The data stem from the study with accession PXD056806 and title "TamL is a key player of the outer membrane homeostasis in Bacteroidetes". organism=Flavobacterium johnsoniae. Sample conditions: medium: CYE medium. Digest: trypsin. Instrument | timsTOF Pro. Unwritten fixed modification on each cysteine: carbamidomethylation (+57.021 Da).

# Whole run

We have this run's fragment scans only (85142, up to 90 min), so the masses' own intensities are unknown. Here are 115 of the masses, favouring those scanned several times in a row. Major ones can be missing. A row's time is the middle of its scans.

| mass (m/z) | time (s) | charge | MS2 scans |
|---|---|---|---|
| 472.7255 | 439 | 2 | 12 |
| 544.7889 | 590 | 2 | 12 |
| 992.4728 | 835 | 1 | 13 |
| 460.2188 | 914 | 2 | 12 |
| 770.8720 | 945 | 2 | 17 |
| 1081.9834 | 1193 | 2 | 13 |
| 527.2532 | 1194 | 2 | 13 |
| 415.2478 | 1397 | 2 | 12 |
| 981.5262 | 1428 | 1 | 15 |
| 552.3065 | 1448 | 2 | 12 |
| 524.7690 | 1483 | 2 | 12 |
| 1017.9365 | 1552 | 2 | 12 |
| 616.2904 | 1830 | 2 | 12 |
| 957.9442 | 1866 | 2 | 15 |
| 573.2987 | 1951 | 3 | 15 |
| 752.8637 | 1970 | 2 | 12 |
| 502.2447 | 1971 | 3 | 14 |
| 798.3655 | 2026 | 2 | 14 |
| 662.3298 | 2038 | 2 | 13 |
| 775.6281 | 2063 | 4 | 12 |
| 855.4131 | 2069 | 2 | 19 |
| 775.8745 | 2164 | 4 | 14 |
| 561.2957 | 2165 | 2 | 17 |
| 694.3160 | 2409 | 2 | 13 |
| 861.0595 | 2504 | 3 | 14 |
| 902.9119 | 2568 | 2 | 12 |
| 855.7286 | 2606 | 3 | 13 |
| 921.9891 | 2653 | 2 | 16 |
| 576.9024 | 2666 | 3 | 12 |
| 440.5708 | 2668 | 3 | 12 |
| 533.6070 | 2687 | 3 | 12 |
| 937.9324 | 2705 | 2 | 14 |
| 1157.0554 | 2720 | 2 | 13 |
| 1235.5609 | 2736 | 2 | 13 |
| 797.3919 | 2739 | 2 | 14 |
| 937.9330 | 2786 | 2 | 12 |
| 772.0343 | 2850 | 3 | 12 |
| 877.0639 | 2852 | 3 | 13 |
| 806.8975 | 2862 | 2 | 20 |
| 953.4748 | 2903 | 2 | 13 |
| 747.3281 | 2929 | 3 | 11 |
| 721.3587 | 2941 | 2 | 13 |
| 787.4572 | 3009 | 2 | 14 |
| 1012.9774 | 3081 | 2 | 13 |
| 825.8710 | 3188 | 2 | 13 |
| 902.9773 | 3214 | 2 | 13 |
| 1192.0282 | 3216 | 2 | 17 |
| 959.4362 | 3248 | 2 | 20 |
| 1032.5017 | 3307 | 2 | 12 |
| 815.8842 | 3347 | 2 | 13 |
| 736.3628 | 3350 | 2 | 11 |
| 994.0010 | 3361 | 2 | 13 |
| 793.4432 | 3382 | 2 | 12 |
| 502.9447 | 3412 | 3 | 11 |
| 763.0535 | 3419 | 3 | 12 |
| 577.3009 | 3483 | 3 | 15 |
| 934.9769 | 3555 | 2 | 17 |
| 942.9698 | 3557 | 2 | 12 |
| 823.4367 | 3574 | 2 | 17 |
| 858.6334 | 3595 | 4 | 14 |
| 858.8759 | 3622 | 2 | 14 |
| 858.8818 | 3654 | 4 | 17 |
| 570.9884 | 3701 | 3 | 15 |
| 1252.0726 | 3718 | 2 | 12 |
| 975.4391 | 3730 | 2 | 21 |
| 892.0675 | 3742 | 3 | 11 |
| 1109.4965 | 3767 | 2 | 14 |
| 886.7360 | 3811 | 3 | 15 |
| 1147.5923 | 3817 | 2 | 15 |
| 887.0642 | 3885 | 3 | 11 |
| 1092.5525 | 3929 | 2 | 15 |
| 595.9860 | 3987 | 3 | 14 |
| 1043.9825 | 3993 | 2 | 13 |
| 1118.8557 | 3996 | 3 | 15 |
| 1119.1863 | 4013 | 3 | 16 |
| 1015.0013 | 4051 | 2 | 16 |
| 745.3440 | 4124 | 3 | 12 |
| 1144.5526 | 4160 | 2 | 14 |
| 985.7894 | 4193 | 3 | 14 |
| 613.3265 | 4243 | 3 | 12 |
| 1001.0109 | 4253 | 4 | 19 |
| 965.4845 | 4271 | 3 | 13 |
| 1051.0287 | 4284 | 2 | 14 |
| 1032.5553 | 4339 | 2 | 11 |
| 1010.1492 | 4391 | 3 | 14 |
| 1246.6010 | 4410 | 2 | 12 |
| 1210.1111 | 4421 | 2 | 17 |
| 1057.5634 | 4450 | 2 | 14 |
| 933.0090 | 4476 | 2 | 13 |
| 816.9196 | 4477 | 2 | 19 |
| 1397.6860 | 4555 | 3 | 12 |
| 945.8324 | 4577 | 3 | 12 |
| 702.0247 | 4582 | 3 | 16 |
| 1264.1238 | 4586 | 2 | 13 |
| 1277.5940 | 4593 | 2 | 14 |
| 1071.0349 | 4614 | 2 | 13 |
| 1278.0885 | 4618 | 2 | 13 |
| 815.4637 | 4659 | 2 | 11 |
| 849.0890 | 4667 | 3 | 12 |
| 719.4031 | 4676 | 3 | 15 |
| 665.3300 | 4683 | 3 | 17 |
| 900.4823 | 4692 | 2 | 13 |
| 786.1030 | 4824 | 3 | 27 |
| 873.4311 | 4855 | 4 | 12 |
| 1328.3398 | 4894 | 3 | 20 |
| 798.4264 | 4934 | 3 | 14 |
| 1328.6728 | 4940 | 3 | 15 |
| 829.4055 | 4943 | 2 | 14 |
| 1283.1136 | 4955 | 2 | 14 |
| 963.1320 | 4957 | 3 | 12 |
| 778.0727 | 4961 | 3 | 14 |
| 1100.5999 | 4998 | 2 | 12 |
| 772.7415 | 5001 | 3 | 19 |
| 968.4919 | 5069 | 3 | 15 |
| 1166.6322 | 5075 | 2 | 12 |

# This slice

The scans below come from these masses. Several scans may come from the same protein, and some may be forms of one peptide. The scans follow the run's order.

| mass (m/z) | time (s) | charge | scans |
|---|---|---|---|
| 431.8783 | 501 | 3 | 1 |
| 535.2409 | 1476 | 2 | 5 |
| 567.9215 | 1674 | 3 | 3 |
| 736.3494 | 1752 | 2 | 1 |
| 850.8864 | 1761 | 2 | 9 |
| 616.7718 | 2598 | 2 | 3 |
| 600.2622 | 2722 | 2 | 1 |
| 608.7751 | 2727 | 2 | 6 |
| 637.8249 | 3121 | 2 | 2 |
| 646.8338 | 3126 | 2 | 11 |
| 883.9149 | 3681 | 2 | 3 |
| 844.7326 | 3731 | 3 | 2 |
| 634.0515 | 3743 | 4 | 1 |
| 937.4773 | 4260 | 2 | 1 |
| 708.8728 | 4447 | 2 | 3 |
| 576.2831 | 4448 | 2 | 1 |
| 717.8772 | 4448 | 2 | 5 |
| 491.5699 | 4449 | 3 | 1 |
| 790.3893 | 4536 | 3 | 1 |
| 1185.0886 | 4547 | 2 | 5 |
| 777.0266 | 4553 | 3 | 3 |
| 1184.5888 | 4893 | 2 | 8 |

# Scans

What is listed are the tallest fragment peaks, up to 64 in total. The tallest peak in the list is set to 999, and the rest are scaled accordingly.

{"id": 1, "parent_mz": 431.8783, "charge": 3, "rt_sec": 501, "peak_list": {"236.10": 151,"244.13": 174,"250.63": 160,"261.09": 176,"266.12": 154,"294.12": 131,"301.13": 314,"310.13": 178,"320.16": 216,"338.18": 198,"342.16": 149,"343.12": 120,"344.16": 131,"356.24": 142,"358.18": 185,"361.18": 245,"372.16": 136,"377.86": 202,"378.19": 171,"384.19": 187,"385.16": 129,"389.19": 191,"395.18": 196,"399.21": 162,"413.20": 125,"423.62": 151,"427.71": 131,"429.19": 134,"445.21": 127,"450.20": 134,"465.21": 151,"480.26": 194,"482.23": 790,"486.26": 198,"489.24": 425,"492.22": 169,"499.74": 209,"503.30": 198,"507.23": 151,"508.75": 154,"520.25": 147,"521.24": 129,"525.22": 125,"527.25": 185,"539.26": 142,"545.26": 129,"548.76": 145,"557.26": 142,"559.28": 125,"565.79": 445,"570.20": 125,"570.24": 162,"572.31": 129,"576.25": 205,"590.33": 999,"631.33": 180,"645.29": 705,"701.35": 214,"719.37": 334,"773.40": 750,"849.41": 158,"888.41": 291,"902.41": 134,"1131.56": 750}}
Candidate: YNKDKYSGYR
Assignment confidence: 99%
Protein: Outer membrane receptor proteins, mostly Fe transport (SAMN05444388_101690, A0A1M5H4G5)
Fragment matches:
b2-NH3	261.09
y2	338.18
y6-H2O++	378.19
b3-NH3	389.19
y4-NH3	465.21
y4	482.23
int(NKDK)	486.26
y8-H2O++	499.74
y8++	508.75
b4	521.24
y9-NH3++	557.26
y9++	565.79
b5-H2O	631.33
y5	645.29
y6	773.40
y7	888.41

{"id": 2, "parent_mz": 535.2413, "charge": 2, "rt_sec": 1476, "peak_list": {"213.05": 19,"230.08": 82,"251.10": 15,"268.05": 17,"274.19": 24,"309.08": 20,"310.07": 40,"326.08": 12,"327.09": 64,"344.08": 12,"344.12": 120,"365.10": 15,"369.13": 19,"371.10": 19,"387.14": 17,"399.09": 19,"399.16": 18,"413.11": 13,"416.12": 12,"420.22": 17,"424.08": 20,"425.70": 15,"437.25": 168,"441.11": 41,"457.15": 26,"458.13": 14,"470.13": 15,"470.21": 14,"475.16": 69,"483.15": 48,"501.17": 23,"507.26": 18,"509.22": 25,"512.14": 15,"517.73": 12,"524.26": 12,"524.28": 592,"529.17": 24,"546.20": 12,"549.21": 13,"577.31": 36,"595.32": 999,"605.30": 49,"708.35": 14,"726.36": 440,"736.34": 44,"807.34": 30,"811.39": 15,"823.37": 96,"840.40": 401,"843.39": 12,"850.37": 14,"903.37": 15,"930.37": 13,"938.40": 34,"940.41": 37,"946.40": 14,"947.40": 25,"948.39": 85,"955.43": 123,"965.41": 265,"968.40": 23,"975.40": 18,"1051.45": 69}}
Candidate: NDNMASYVR
Assignment confidence: 99%
Protein: Outer membrane receptor proteins, mostly Fe transport (SAMN05444388_101690, A0A1M5H4G5)
Fragment matches:
b2-NH3	213.05
b2	230.08
int(SY)	251.10
y2	274.19
b3-NH3	327.09
b3	344.12
y3-NH3	420.22
y3	437.25
b4-H2O	457.15
b4-NH3	458.13
b4	475.16
y4-NH3	507.26
y4	524.28
b5-NH3	529.17
b5	546.20
y5-H2O	577.31
y5	595.32
y6-H2O	708.35
y6	726.36
y7-NH3	823.37
y7	840.40
y8-NH3	938.40
y8	955.43

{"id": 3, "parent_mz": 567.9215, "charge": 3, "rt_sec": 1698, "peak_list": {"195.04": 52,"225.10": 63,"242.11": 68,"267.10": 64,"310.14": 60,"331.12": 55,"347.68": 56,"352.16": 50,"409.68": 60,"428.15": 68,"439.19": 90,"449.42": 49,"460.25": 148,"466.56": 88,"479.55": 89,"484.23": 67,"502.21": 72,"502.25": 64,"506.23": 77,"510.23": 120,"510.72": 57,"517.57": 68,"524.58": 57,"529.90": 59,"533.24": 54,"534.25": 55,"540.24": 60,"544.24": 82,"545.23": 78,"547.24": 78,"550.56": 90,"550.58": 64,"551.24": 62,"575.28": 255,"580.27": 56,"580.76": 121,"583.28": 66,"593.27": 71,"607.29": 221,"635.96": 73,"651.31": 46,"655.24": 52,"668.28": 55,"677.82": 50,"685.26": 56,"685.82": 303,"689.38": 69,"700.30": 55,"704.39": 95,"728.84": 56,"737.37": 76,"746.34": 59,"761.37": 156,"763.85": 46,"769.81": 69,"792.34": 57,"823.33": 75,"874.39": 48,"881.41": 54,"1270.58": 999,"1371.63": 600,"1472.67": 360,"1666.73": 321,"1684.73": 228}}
Candidate: DNTTGVDHTWN[Deamidated]GVER
Assignment confidence: 99%
Protein: Outer membrane receptor proteins, mostly Fe transport (SAMN05444388_101690, A0A1M5H4G5)
Fragment matches:
b3	331.12
int(VDH)	352.16
y4	460.25
y5	575.28
y10++	607.29
y12-NH3++	677.82
y6	761.37
b8-NH3	823.33
y11	1270.58
y12	1371.63
y13	1472.67

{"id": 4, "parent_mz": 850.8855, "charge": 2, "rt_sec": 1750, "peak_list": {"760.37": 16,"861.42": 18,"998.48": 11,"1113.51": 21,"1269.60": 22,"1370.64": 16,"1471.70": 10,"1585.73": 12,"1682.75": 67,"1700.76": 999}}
Relative to scan 3, this peptide measures about 0.99 Da lighter. Moved by the same mass: scan 3's y6 to 760.37, y11 to 1269.60, y12 to 1370.64, y13 to 1471.70.
Candidate: DNTTGVDHTWNGVER
Assignment confidence: 90%
Protein: Outer membrane receptor proteins, mostly Fe transport (SAMN05444388_101690, A0A1M5H4G5)
Fragment matches:
y6	760.37
y7	861.42
y8	998.48
y9	1113.51
y11	1269.60
y12	1370.64
y13	1471.70
y14	1585.73
precursor	1700.76

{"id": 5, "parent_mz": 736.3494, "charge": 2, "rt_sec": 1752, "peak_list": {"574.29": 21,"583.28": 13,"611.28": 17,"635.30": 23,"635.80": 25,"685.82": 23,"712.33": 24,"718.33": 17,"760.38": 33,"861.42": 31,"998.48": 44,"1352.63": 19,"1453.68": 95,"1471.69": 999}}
Relative to scan 4, this peptide measures about 229.07 Da lighter. The peaks in common include scan 4's y6, y7 and y8.
Candidate: TTGVDHTWNGVER
Assignment confidence: 99%
Protein: Outer membrane receptor proteins, mostly Fe transport (SAMN05444388_101690, A0A1M5H4G5)
Fragment matches:
y5	574.29
a6	583.28
b6	611.28
y11++	635.30
y11++ isotope	635.80
y12++	685.82
b7	712.33
y6	760.38
y7	861.42
y8	998.48
y12-H2O	1352.63
precursor	1471.69

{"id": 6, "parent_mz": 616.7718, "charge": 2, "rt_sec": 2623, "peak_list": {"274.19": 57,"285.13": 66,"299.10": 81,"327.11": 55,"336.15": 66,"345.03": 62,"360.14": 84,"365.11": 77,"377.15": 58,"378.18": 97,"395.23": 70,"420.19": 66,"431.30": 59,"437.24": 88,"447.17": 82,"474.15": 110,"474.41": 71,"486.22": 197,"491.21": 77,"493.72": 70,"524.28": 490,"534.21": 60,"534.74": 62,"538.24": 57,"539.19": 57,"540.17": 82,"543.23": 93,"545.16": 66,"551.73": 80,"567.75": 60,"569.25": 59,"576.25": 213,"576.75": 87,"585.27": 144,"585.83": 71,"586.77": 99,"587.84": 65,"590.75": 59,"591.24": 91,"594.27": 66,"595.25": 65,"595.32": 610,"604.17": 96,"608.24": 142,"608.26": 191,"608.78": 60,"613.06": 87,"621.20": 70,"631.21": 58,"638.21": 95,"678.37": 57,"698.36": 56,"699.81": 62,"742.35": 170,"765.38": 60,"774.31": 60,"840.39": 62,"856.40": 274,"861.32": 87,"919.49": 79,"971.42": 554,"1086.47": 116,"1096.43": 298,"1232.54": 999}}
Against scan 2, the neutral mass is about 163.06 Da heavier. Recurring here: that scan's y2, y3, y4 and y5. Shifted by that mass: scan 2's b4 to 638.21 (b5 here).
Candidate: FNDNM[Oxidation]ASYVR
Assignment confidence: 99%
Protein: Outer membrane receptor proteins, mostly Fe transport (SAMN05444388_101690, A0A1M5H4G5)
Fragment matches:
y2	274.19
b3	377.15
y7-NH3++	420.19
y3	437.24
b4-NH3	474.15
y8++	486.22
y4	524.28
y9++	543.23
y5	595.32
precursor-NH3++	608.26
b5-NH3	621.20
b5	638.21
y6	742.35
y7	856.40
y8	971.42

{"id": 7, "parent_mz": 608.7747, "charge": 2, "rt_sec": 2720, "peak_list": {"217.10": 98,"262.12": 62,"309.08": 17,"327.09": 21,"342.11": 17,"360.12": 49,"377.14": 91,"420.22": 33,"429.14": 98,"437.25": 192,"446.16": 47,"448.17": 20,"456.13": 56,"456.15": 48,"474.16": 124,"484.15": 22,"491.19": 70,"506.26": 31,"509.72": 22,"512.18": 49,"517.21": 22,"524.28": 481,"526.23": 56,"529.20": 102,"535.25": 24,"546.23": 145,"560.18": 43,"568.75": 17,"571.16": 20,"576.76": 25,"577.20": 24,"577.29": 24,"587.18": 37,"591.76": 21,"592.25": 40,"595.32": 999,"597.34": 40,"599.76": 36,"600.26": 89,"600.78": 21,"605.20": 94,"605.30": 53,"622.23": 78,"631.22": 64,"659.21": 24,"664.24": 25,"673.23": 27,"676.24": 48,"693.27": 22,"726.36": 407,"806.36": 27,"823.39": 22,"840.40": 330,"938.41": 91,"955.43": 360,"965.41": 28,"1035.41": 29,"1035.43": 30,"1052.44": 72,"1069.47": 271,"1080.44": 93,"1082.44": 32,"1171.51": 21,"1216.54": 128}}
Compared with scan 6, this peptide measures about 15.99 Da lighter. Shared peaks include that scan's b3, y3, y4 and y5. Shifted by that mass: that scan's b5 to 622.23, y6 to 726.36, y7 to 840.40, y8 to 955.43.
Candidate: FNDNMASYVR
Assignment confidence: 99%
Protein: Outer membrane receptor proteins, mostly Fe transport (SAMN05444388_101690, A0A1M5H4G5)
Fragment matches:
b2	262.12
b3-NH3	360.12
b3	377.14
y3-NH3	420.22
y3	437.25
b4-NH3	474.16
b4	491.19
y4	524.28
y9-H2O++	526.23
y5	595.32
precursor-H2O++	599.76
precursor-NH3++	600.26
b5-NH3	605.20
b5	622.23
b6-NH3	676.24
b6	693.27
y6	726.36
y7	840.40
y8	955.43
y9-NH3	1052.44
y9	1069.47
precursor	1216.54

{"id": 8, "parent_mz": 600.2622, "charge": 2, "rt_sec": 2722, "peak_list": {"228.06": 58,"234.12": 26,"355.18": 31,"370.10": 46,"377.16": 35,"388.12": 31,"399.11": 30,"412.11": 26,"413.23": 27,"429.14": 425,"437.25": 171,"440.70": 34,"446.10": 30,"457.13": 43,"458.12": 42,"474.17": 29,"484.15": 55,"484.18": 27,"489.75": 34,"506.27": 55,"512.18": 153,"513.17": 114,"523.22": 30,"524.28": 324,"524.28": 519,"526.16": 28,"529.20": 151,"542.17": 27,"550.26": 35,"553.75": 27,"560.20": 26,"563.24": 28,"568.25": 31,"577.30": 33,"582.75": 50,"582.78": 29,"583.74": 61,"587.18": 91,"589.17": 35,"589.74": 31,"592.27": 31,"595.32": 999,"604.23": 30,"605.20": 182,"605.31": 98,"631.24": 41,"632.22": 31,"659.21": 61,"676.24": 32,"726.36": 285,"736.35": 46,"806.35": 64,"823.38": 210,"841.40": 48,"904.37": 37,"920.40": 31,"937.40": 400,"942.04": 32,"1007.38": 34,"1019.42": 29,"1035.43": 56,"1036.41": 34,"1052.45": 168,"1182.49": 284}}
Compared with scan 7, the neutral mass is about 17.03 Da lighter. Recurring here: scan 7's y3, y4, y5 and y6. Shifted by that mass: scan 7's b4 to 474.17, b5 to 605.20, b6 to 676.24, y7 to 823.38, y9 to 1052.45.
Candidate: FNDN[Ammonia-loss]MASYVR
Assignment confidence: 75%
Alternative assignments: something unlisted, 25%
Protein: Outer membrane receptor proteins, mostly Fe transport (SAMN05444388_101690, A0A1M5H4G5), if the peptide is right
Fragment matches:
a2	234.12
y6-NH3++	355.18
y3	437.25
b4-NH3	457.13
b4	474.17
y4-H2O	506.27
y4	524.28
y5-H2O	577.30
b5-H2O	587.18
y5	595.32
b5	605.20
b6-NH3	659.21
b6	676.24
y6	726.36
y7-NH3	806.35
y7	823.38
y8-H2O	920.40
b9-H2O	1007.38
y9-NH3	1035.43
y9	1052.45

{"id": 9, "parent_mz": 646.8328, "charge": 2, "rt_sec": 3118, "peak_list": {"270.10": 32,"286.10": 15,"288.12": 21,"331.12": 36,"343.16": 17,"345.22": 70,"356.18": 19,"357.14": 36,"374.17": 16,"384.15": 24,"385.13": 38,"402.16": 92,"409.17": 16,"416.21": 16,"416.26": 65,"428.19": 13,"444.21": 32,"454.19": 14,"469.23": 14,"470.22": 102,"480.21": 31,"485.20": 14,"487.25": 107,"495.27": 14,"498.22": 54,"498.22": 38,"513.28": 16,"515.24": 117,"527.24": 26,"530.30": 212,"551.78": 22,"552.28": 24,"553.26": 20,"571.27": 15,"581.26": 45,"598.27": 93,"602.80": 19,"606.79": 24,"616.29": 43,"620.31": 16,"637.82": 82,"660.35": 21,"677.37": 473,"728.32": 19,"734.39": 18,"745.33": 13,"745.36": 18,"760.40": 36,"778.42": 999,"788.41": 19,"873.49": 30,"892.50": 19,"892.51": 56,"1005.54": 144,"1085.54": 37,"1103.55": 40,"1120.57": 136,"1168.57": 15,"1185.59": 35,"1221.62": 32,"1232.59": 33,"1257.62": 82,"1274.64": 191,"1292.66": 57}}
Candidate: ATDNLTFNAGLR
Assignment confidence: 99%
Protein: Outer membrane receptor proteins, mostly Fe transport (SAMN05444388_101690, A0A1M5H4G5)
Fragment matches:
b3-H2O	270.10
b3	288.12
int(TDN)	331.12
int(DNL)	343.16
y3	345.22
a4	374.17
b4-H2O	384.15
b4-NH3	385.13
b4	402.16
y4	416.26
int(TDNL)	444.21
a5	487.25
b5-NH3	498.22
y5-NH3	513.28
b5	515.24
y5	530.30
y10-H2O++	551.78
y10-NH3++	552.28
y11-NH3++	602.80
b6	616.29
precursor-H2O++	637.82
y6-NH3	660.35
y6	677.37
b7-H2O	745.36
y7-H2O	760.40
y7	778.42
y8-H2O	873.49
y9	1005.54
y10-NH3	1103.55
y10	1120.57
y11	1221.62
precursor	1292.66

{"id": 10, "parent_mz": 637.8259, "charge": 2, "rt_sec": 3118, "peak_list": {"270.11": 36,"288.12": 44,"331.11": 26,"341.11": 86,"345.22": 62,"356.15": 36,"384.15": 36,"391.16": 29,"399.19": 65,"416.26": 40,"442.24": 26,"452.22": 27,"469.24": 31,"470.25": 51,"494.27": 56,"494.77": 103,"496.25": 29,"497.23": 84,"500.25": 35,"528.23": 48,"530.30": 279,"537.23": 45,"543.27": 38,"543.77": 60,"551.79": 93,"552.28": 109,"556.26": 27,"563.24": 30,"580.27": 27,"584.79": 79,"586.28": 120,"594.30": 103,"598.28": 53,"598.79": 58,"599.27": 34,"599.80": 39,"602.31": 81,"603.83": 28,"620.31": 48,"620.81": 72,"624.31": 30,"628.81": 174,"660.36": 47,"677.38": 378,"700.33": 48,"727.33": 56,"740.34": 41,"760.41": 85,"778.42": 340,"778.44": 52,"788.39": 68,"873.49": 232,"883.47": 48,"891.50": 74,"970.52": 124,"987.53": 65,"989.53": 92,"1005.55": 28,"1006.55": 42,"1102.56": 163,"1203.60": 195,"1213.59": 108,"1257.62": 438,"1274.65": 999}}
Candidate: ATD[Dehydrated]NLTFNAGLR
Assignment confidence: 20%
Alternative assignments: ATDNLT[Dehydrated]FNAGLR, 20%; something unlisted, 60%
Too few site-determining ions to place the modification firmly.
Protein: Outer membrane receptor proteins, mostly Fe transport (SAMN05444388_101690, A0A1M5H4G5), if the peptide is right
Fragment matches (top candidate):
b3	270.11
y3	345.22
b4	384.15
y4	416.26
a5	469.24
y9-H2O++	494.27
y9-NH3++	494.77
b5	497.23
y5	530.30
y10-NH3++	543.27
y10++	551.79
b6-H2O	580.27
b6	598.28
y11++	602.31
precursor-H2O++	628.81
y6-NH3	660.36
y6	677.38
b7-H2O	727.33
y7-H2O	760.41
y7	778.42
y8-H2O	873.49
y8	891.50
y9-H2O	987.53
y9	1005.55
y10	1102.56
y11	1203.60
precursor	1274.65

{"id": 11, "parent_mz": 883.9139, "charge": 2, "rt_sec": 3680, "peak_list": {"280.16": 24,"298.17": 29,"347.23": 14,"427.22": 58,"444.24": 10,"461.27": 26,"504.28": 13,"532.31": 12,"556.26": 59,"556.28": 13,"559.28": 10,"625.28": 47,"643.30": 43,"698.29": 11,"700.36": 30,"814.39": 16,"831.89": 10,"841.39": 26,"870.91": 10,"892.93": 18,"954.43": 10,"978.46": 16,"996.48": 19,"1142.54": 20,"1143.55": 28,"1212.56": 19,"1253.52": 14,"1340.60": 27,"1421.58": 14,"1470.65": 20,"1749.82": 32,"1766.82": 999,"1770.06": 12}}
Candidate: SPIEES[Dehydrated]FYDNAANLSK
Assignment confidence: 25%
Alternative assignments: SPIEESFYD[Dehydrated]NAANLSK, 15%; something unlisted, 60%
Too few site-determining ions to place the modification firmly.
Protein: Outer membrane receptor proteins, mostly Fe transport (SAMN05444388_101690, A0A1M5H4G5), if the peptide is right
Fragment matches (top candidate):
b3-H2O	280.16
b3	298.17
y3	347.23
b4	427.22
y4-NH3	444.24
y4	461.27
y5	532.31
b5	556.26
b6	625.28
y7-NH3	700.36
y8-H2O	814.39
y15-NH3++	831.89
y9-NH3	978.46
y10	1142.54
y10 isotope	1143.55
y12	1340.60
precursor	1766.82

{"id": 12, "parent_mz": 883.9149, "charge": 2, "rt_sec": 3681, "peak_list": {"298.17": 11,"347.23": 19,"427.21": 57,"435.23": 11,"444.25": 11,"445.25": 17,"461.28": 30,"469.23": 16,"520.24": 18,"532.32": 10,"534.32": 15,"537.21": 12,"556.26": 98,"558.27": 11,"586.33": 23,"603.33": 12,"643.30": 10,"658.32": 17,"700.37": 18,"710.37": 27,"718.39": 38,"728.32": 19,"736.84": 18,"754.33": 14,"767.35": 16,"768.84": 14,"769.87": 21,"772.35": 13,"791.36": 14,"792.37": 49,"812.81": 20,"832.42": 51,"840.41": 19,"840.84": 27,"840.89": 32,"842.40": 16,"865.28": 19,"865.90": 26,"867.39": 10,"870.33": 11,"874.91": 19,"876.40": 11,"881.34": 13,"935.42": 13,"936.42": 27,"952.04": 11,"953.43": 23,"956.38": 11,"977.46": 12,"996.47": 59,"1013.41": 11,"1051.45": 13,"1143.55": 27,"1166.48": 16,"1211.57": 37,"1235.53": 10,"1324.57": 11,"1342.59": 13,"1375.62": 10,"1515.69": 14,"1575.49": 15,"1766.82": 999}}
Candidate: SPIEESFYD[Dehydrated]NAANLSK
Assignment confidence: 40%
Alternative assignments: SPIEES[Dehydrated]FYDNAANLSK, 30%; something unlisted, 30%
Too few site-determining ions to place the modification firmly.
Protein: Outer membrane receptor proteins, mostly Fe transport (SAMN05444388_101690, A0A1M5H4G5), if the peptide is right
Fragment matches (top candidate):
b3	298.17
y3	347.23
b4	427.21
y4-NH3	444.25
y4	461.28
y5	532.32
b5	556.26
b6	643.30
y7-NH3	700.37
b7-H2O	772.35
y15++	840.41
precursor-H2O++	874.91
b8-H2O	935.42
b8	953.43
y9	977.46
y11	1211.57
b11	1235.53
b14-H2O	1515.69
precursor	1766.82

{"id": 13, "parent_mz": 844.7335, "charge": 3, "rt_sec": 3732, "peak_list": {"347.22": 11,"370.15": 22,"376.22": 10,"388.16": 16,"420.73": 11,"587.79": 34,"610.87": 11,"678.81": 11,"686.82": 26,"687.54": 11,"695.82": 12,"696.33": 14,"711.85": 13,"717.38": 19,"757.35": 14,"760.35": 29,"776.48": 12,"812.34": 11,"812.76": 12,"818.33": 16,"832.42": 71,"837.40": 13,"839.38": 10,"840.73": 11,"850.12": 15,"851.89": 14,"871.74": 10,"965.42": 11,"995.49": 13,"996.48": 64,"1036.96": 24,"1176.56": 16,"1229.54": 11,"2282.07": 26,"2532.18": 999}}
Candidate: YSHGFRSPIEESFYDNAANLSK
Assignment confidence: 90%
Protein: Outer membrane receptor proteins, mostly Fe transport (SAMN05444388_101690, A0A1M5H4G5)
Fragment matches:
b3-H2O	370.15
b3	388.16
b10++	587.79
b12-H2O++	686.82
b12++	695.82
b12++ isotope	696.33
y7	717.38
b13-H2O++	760.35
y8	832.42
b16++	965.42
y9	995.49
y21-NH3++	1176.56
y20	2282.07
precursor	2532.18

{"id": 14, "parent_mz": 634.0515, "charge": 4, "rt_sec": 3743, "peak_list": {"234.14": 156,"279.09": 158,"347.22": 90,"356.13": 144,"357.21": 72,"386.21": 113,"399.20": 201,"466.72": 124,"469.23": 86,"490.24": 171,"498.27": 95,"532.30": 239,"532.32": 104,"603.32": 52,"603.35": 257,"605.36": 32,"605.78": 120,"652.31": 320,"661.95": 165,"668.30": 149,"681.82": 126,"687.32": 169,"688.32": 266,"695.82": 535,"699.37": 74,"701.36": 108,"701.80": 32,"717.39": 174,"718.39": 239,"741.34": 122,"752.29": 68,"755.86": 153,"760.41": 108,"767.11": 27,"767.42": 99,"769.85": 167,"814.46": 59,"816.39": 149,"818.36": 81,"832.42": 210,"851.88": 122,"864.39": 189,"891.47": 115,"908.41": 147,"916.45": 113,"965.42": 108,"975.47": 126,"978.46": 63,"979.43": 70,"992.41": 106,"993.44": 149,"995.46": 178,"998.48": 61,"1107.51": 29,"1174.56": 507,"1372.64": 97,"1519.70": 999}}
Candidate: YSHGFRSPIEESFYDNAANLSK as its M+1 isotope
Assignment confidence: 90%
Protein: Outer membrane receptor proteins, mostly Fe transport (SAMN05444388_101690, A0A1M5H4G5)
Fragment matches:
y2	234.14
y3	347.22
int(ANLS)	386.21
b8++	466.72
int(PIEE)	469.23
y5	532.32
y6	603.35
b11++	652.31
b12-NH3++	687.32
b12++	695.82
y7-H2O	699.37
y7	717.39
y7 isotope	718.39
b7-NH3	818.36
y8	832.42
b15++	908.41
b16++	965.42
y9-NH3	978.46
b17-NH3++	992.41
y9	995.46
b10	1174.56
b12-H2O	1372.64
b13-H2O	1519.70

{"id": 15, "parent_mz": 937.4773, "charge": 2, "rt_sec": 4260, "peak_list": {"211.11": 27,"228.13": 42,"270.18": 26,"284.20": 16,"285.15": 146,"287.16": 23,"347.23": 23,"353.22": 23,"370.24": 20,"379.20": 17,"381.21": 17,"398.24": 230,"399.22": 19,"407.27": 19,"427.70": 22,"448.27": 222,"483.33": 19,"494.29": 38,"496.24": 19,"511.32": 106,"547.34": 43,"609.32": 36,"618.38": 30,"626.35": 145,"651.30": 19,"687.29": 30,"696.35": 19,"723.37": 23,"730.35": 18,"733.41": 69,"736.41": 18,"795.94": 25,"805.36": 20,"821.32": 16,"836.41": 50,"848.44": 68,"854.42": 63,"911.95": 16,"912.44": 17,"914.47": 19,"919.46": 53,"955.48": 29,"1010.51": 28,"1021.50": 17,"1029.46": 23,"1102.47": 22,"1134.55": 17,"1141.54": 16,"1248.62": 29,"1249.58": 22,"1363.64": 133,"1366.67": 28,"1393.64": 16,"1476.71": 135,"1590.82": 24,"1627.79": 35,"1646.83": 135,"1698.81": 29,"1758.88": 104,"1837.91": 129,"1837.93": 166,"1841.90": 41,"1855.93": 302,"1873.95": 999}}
Candidate: NLGILDNNTADDAVTTVK
Assignment confidence: 99%
Protein: Outer membrane receptor proteins, mostly Fe transport (SAMN05444388_101690, A0A1M5H4G5)
Fragment matches:
b2-NH3	211.11
b2	228.13
int(LGI)	284.20
b3	285.15
y3	347.23
b4-NH3	381.21
b4	398.24
int(GILD)	399.22
y4	448.27
a5	483.33
b5-NH3	494.29
b5	511.32
y5	547.34
b6-NH3	609.32
y6	618.38
b6	626.35
b7-NH3	723.37
y14-NH3++	730.35
y7	733.41
y8	848.44
b8	854.42
y9	919.46
b9	955.48
y11	1134.55
b11	1141.54
y12	1248.62
y13	1363.64
y14	1476.71
y16	1646.83
precursor	1873.95

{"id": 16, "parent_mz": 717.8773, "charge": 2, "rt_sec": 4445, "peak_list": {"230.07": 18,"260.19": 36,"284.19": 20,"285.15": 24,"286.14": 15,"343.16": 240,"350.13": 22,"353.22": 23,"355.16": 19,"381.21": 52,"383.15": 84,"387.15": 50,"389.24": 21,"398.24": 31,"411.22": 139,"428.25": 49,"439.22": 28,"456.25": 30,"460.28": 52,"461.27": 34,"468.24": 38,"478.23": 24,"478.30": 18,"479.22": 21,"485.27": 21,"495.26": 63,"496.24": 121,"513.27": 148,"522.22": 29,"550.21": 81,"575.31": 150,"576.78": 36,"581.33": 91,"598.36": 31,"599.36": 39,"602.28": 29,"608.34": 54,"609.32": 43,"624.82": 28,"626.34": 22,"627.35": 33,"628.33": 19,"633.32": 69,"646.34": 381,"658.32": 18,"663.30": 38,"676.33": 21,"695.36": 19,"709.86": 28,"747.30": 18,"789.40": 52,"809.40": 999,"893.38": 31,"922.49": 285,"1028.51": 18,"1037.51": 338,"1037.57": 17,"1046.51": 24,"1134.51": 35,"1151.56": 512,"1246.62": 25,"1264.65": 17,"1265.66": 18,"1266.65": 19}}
Candidate: GLLNDIYADAEIK
Assignment confidence: 99%
Protein: Outer membrane receptor proteins, mostly Fe transport (SAMN05444388_101690, A0A1M5H4G5)
Fragment matches:
int(ND)	230.07
y2	260.19
b3	284.19
int(LND)	343.16
int(YAD)	350.13
b4-NH3	381.21
y3	389.24
b4	398.24
int(LLND)	456.25
y4	460.28
a5	485.27
b5-H2O	495.26
b5-NH3	496.24
b5	513.27
y5	575.31
a6	598.36
b6-H2O	608.34
b6-NH3	609.32
b6	626.34
y6-H2O	628.33
y6	646.34
b7	789.40
y7	809.40
y8	922.49
b10-H2O	1028.51
y9	1037.51
b10	1046.51
y10-NH3	1134.51
y10	1151.56
y11-H2O	1246.62
y11	1264.65
y11 isotope	1265.66

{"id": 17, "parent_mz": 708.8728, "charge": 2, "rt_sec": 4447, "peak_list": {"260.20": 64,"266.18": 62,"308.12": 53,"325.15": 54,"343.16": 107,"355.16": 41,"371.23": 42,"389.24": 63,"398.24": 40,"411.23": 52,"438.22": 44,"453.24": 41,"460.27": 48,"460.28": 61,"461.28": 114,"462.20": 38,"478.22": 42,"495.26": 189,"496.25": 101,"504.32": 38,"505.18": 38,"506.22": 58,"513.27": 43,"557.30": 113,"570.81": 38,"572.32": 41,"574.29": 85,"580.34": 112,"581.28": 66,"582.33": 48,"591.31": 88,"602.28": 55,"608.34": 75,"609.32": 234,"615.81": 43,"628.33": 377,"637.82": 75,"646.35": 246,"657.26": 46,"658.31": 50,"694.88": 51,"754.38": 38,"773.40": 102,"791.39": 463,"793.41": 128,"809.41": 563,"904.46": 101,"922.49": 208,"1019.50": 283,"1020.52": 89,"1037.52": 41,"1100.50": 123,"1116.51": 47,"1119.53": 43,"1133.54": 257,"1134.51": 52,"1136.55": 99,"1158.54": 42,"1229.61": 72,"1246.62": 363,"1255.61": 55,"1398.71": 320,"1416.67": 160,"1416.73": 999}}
Candidate: unknown

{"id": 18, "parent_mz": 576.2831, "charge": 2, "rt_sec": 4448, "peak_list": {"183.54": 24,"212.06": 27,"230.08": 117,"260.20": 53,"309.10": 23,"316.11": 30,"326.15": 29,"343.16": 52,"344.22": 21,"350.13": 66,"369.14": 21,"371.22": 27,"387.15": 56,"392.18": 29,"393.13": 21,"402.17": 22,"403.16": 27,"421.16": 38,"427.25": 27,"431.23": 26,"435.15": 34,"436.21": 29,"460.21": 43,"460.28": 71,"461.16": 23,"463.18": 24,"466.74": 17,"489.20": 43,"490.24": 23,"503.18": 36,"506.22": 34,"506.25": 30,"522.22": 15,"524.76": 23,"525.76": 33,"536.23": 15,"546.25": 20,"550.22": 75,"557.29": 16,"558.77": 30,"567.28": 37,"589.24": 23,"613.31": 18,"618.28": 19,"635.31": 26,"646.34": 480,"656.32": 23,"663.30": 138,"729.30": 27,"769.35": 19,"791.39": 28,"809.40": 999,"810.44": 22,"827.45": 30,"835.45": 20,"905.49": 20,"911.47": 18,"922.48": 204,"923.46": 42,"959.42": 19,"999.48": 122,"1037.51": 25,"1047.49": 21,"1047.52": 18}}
Against scan 16, the neutral mass is about 283.19 Da lighter. Shared peaks include that scan's y2, y4, y6, y7, y8 and y9. Moved by the same mass: scan 16's b5 to 230.08 (b2 here), b6 to 343.16 (b3 here), b7 to 506.22 (b4 here).
Candidate: NDIYADAEIK
Assignment confidence: 99%
Protein: Outer membrane receptor proteins, mostly Fe transport (SAMN05444388_101690, A0A1M5H4G5)
Fragment matches:
b2	230.08
y2	260.20
b3	343.16
int(YAD)	350.13
y3-H2O	371.22
int(ADAE)	387.15
int(DIY)	392.18
y4	460.28
b4-NH3	489.20
b4	506.22
y5-H2O	557.29
precursor-H2O++	567.28
y6	646.34
y7-H2O	791.39
y7	809.40
y8	922.48
y9	1037.51

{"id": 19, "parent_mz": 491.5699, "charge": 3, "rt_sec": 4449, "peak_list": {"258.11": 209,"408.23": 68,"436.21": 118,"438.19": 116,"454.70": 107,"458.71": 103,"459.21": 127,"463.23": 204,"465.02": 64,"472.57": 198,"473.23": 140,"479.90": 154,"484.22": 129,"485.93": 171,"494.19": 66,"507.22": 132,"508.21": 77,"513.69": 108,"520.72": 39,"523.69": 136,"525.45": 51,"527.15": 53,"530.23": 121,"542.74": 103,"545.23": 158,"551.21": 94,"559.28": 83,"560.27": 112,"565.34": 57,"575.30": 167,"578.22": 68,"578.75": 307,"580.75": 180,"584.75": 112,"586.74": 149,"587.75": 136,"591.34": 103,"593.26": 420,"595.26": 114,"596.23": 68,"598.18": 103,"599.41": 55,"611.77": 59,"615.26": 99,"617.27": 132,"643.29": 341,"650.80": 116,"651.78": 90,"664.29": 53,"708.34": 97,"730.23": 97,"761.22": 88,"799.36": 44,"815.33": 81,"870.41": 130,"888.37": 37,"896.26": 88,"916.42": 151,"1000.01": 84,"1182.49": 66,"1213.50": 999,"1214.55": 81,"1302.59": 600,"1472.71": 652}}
Relative to scan 16, the neutral mass is about 37.95 Da heavier. Shared peaks include scan 16's y5. Shifted by that mass: that scan's b5 to 551.21, b6 to 664.29, y11 to 1302.59.
Candidate: GLLNDIYADAEIK + a calcium ion in place of two protons (+37.947 Da) (site open)
Assignment confidence: 90%
Protein: Outer membrane receptor proteins, mostly Fe transport (SAMN05444388_101690, A0A1M5H4G5)
Fragment matches:
int(ADA)	258.11
int(LLND[Cation:Ca])	494.19
b5	551.21
y5	575.30
y10-NH3++	586.74
y10++	595.26
y11-NH3++	643.29
b6	664.29
y12++	708.34
b11	1213.50
y11	1302.59

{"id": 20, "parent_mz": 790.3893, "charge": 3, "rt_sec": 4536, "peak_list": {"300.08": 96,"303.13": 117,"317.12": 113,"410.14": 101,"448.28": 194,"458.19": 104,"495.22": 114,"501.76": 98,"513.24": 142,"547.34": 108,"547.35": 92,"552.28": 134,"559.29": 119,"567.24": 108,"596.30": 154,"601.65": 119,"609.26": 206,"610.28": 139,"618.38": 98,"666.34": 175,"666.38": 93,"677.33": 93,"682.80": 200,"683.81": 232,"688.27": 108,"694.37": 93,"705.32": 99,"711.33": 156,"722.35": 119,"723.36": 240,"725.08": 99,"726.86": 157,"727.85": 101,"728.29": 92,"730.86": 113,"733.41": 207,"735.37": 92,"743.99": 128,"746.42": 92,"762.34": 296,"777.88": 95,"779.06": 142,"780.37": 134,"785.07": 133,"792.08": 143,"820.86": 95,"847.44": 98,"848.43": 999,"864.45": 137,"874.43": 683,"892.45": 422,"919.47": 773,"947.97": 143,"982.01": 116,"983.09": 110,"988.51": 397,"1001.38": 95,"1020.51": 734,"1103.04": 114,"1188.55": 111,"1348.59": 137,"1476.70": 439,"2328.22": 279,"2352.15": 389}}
Candidate: FFAENLGILDNNTADDAVTTVK as its M+1 isotope
Assignment confidence: 80%
Alternative assignments: FFAEDLGILDNNTADDAVTTVK, 10%
The fragments do not clearly separate these candidates.
Protein: Outer membrane receptor proteins, mostly Fe transport (SAMN05444388_101690, A0A1M5H4G5), if the peptide is right
Fragment matches (top candidate):
y4	448.28
b4	495.22
y10-H2O++	501.76
y5	547.34
b5	609.26
y6	618.38
b6-NH3	705.32
b6	722.35
b6 isotope	723.36
y7	733.41
b7-NH3	762.34
y8	848.43
a8	864.45
b8-H2O	874.43
b8	892.45
y9	919.47
b9-NH3	988.51
y10	1020.51
y14	1476.70

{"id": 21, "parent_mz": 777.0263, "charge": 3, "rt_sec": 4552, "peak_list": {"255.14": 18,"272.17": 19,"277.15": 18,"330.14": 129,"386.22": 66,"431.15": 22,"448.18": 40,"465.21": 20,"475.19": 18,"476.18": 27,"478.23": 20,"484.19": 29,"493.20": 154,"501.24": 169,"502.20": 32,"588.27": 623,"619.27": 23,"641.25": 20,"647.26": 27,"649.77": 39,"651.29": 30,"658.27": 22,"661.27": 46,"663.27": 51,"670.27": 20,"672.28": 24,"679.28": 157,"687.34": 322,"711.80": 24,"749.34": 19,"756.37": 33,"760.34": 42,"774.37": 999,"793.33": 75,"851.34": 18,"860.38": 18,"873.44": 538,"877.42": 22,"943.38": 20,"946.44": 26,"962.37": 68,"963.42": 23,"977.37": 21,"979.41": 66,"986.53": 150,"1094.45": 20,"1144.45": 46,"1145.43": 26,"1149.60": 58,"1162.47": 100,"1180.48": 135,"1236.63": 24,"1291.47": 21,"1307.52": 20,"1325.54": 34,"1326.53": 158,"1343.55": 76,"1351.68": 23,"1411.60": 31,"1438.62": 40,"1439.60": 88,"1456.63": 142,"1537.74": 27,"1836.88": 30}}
Candidate: SNQYWNWNSYLVSVSDNPR
Assignment confidence: 99%
Protein: Outer membrane receptor proteins, mostly Fe transport (SAMN05444388_101690, A0A1M5H4G5)
Fragment matches:
y2-NH3	255.14
y2	272.17
int(YL)	277.15
b3	330.14
y3	386.22
a4	465.21
b4-H2O	475.19
b4-NH3	476.18
int(NSYL)	478.23
b4	493.20
y4	501.24
int(NWNS)	502.20
y5	588.27
a5	651.29
b5-H2O	661.27
b5	679.28
y6	687.34
y7-H2O	756.37
y7	774.37
b6	793.33
y8	873.44
b7-NH3	962.37
b7	979.41
y9	986.53
y10	1149.60
b9-H2O	1162.47
b9	1180.48
y11	1236.63
b10-H2O	1325.54
b10-NH3	1326.53
b10	1343.55
b11-H2O	1438.62
b11-NH3	1439.60
b11	1456.63
y15	1836.88

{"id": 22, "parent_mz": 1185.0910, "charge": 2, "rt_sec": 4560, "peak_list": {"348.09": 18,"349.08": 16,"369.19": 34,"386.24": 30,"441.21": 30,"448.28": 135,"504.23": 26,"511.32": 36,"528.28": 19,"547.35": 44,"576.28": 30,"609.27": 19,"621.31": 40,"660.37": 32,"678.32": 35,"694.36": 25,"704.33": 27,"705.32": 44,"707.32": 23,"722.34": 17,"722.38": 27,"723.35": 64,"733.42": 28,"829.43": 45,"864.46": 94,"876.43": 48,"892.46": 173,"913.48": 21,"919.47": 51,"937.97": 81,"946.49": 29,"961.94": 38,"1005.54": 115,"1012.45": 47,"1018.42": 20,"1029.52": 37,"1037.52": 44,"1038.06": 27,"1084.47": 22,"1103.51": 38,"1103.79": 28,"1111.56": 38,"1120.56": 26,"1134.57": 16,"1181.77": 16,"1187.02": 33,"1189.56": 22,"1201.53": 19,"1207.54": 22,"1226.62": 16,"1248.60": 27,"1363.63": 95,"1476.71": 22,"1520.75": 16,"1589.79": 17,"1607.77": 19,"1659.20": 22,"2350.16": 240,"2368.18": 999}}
Candidate: FFAENLGILDNNTADDAVTTVK as its M+1 isotope
Assignment confidence: 90%
Protein: Outer membrane receptor proteins, mostly Fe transport (SAMN05444388_101690, A0A1M5H4G5)
Fragment matches:
y4	448.28
y5	547.35
b5	609.27
b6-H2O	704.33
b6-NH3	705.32
b6	722.34
b6 isotope	723.35
y7	733.42
a8	864.46
b8	892.46
y9	919.47
b9	1005.54
y20++	1037.52
b10	1120.56
y11	1134.57
y12	1248.60
y13	1363.63
y14	1476.71
b14	1520.75
y15	1589.79

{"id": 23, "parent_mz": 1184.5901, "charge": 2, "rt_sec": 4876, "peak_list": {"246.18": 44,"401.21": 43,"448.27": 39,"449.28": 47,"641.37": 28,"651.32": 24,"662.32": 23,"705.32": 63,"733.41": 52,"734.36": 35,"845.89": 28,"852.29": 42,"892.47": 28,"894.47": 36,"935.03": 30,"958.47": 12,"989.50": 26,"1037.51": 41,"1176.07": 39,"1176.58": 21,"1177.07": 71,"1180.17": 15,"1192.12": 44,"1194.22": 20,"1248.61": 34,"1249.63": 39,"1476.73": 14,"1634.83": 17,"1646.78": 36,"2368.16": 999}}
Against scan 15, the neutral mass is about 494.23 Da heavier. Recurring here: scan 15's y4, y7, y12 and y14. Moved by the same mass: scan 15's b4 to 892.47 (b8 here).
Candidate: FFAENLGILDNNTADDAVTTVK
Assignment confidence: 90%
Protein: Outer membrane receptor proteins, mostly Fe transport (SAMN05444388_101690, A0A1M5H4G5)
Fragment matches:
y2	246.18
y4	448.27
b6-NH3	705.32
y7	733.41
b8	892.47
y20++	1037.51
precursor-NH3++	1176.07
y12	1248.61
y14	1476.73
precursor	2368.16

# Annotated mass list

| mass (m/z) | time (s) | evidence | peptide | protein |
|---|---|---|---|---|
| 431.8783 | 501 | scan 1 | YNKDKYSGYR | Outer membrane receptor proteins, mostly Fe transport (A0A1M5H4G5) |
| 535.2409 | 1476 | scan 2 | NDNMASYVR | Outer membrane receptor proteins, mostly Fe transport (A0A1M5H4G5) |
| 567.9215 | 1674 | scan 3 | DNTTGVDHTWN[Deamidated]GVER | Outer membrane receptor proteins, mostly Fe transport (A0A1M5H4G5) |
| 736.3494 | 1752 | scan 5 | TTGVDHTWNGVER | Outer membrane receptor proteins, mostly Fe transport (A0A1M5H4G5) |
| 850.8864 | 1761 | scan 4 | DNTTGVDHTWNGVER | Outer membrane receptor proteins, mostly Fe transport (A0A1M5H4G5) |
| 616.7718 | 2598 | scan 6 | FNDNM[Oxidation]ASYVR | Outer membrane receptor proteins, mostly Fe transport (A0A1M5H4G5) |
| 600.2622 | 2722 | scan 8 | FNDN[Ammonia-loss]MASYVR (uncertain) | Outer membrane receptor proteins, mostly Fe transport (A0A1M5H4G5), if the peptide is right |
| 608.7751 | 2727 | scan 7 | FNDNMASYVR | Outer membrane receptor proteins, mostly Fe transport (A0A1M5H4G5) |
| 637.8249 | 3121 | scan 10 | ATD[Dehydrated]NLTFNAGLR (only a guess) | Outer membrane receptor proteins, mostly Fe transport (A0A1M5H4G5), if the peptide is right |
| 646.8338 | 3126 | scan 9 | ATDNLTFNAGLR | Outer membrane receptor proteins, mostly Fe transport (A0A1M5H4G5) |
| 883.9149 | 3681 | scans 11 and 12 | SPIEESFYD[Dehydrated]NAANLSK (only a guess) | Outer membrane receptor proteins, mostly Fe transport (A0A1M5H4G5), if the peptide is right |
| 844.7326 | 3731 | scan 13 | YSHGFRSPIEESFYDNAANLSK | Outer membrane receptor proteins, mostly Fe transport (A0A1M5H4G5) |
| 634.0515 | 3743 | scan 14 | YSHGFRSPIEESFYDNAANLSK as its M+1 isotope | Outer membrane receptor proteins, mostly Fe transport (A0A1M5H4G5) |
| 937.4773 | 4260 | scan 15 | NLGILDNNTADDAVTTVK | Outer membrane receptor proteins, mostly Fe transport (A0A1M5H4G5) |
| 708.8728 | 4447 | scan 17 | unknown | - |
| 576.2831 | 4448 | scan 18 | NDIYADAEIK | Outer membrane receptor proteins, mostly Fe transport (A0A1M5H4G5) |
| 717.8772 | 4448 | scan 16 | GLLNDIYADAEIK | Outer membrane receptor proteins, mostly Fe transport (A0A1M5H4G5) |
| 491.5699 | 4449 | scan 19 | GLLNDIYADAEIK + a calcium ion in place of two protons (+37.947 Da) (site open) | Outer membrane receptor proteins, mostly Fe transport (A0A1M5H4G5) |
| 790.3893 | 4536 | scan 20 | FFAENLGILDNNTADDAVTTVK as its M+1 isotope (uncertain) | Outer membrane receptor proteins, mostly Fe transport (A0A1M5H4G5), if the peptide is right |
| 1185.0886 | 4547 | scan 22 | FFAENLGILDNNTADDAVTTVK as its M+1 isotope | Outer membrane receptor proteins, mostly Fe transport (A0A1M5H4G5) |
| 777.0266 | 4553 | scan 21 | SNQYWNWNSYLVSVSDNPR | Outer membrane receptor proteins, mostly Fe transport (A0A1M5H4G5) |
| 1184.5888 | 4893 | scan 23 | FFAENLGILDNNTADDAVTTVK | Outer membrane receptor proteins, mostly Fe transport (A0A1M5H4G5) |

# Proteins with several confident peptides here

- Scans 1, 2, 3, 4, 5, 6, 7, 9, 13, 14, 15, 16, 18, 19, 21, 22 and 23: 12 peptides of Outer membrane receptor proteins, mostly Fe transport (SAMN05444388_101690, A0A1M5H4G5). These scans cover residues 505-523, 529-543, 555-589, 594-615 and 639-670 of its 879 residues. Scans 8, 10, 11, 12 and 20 may belong here too.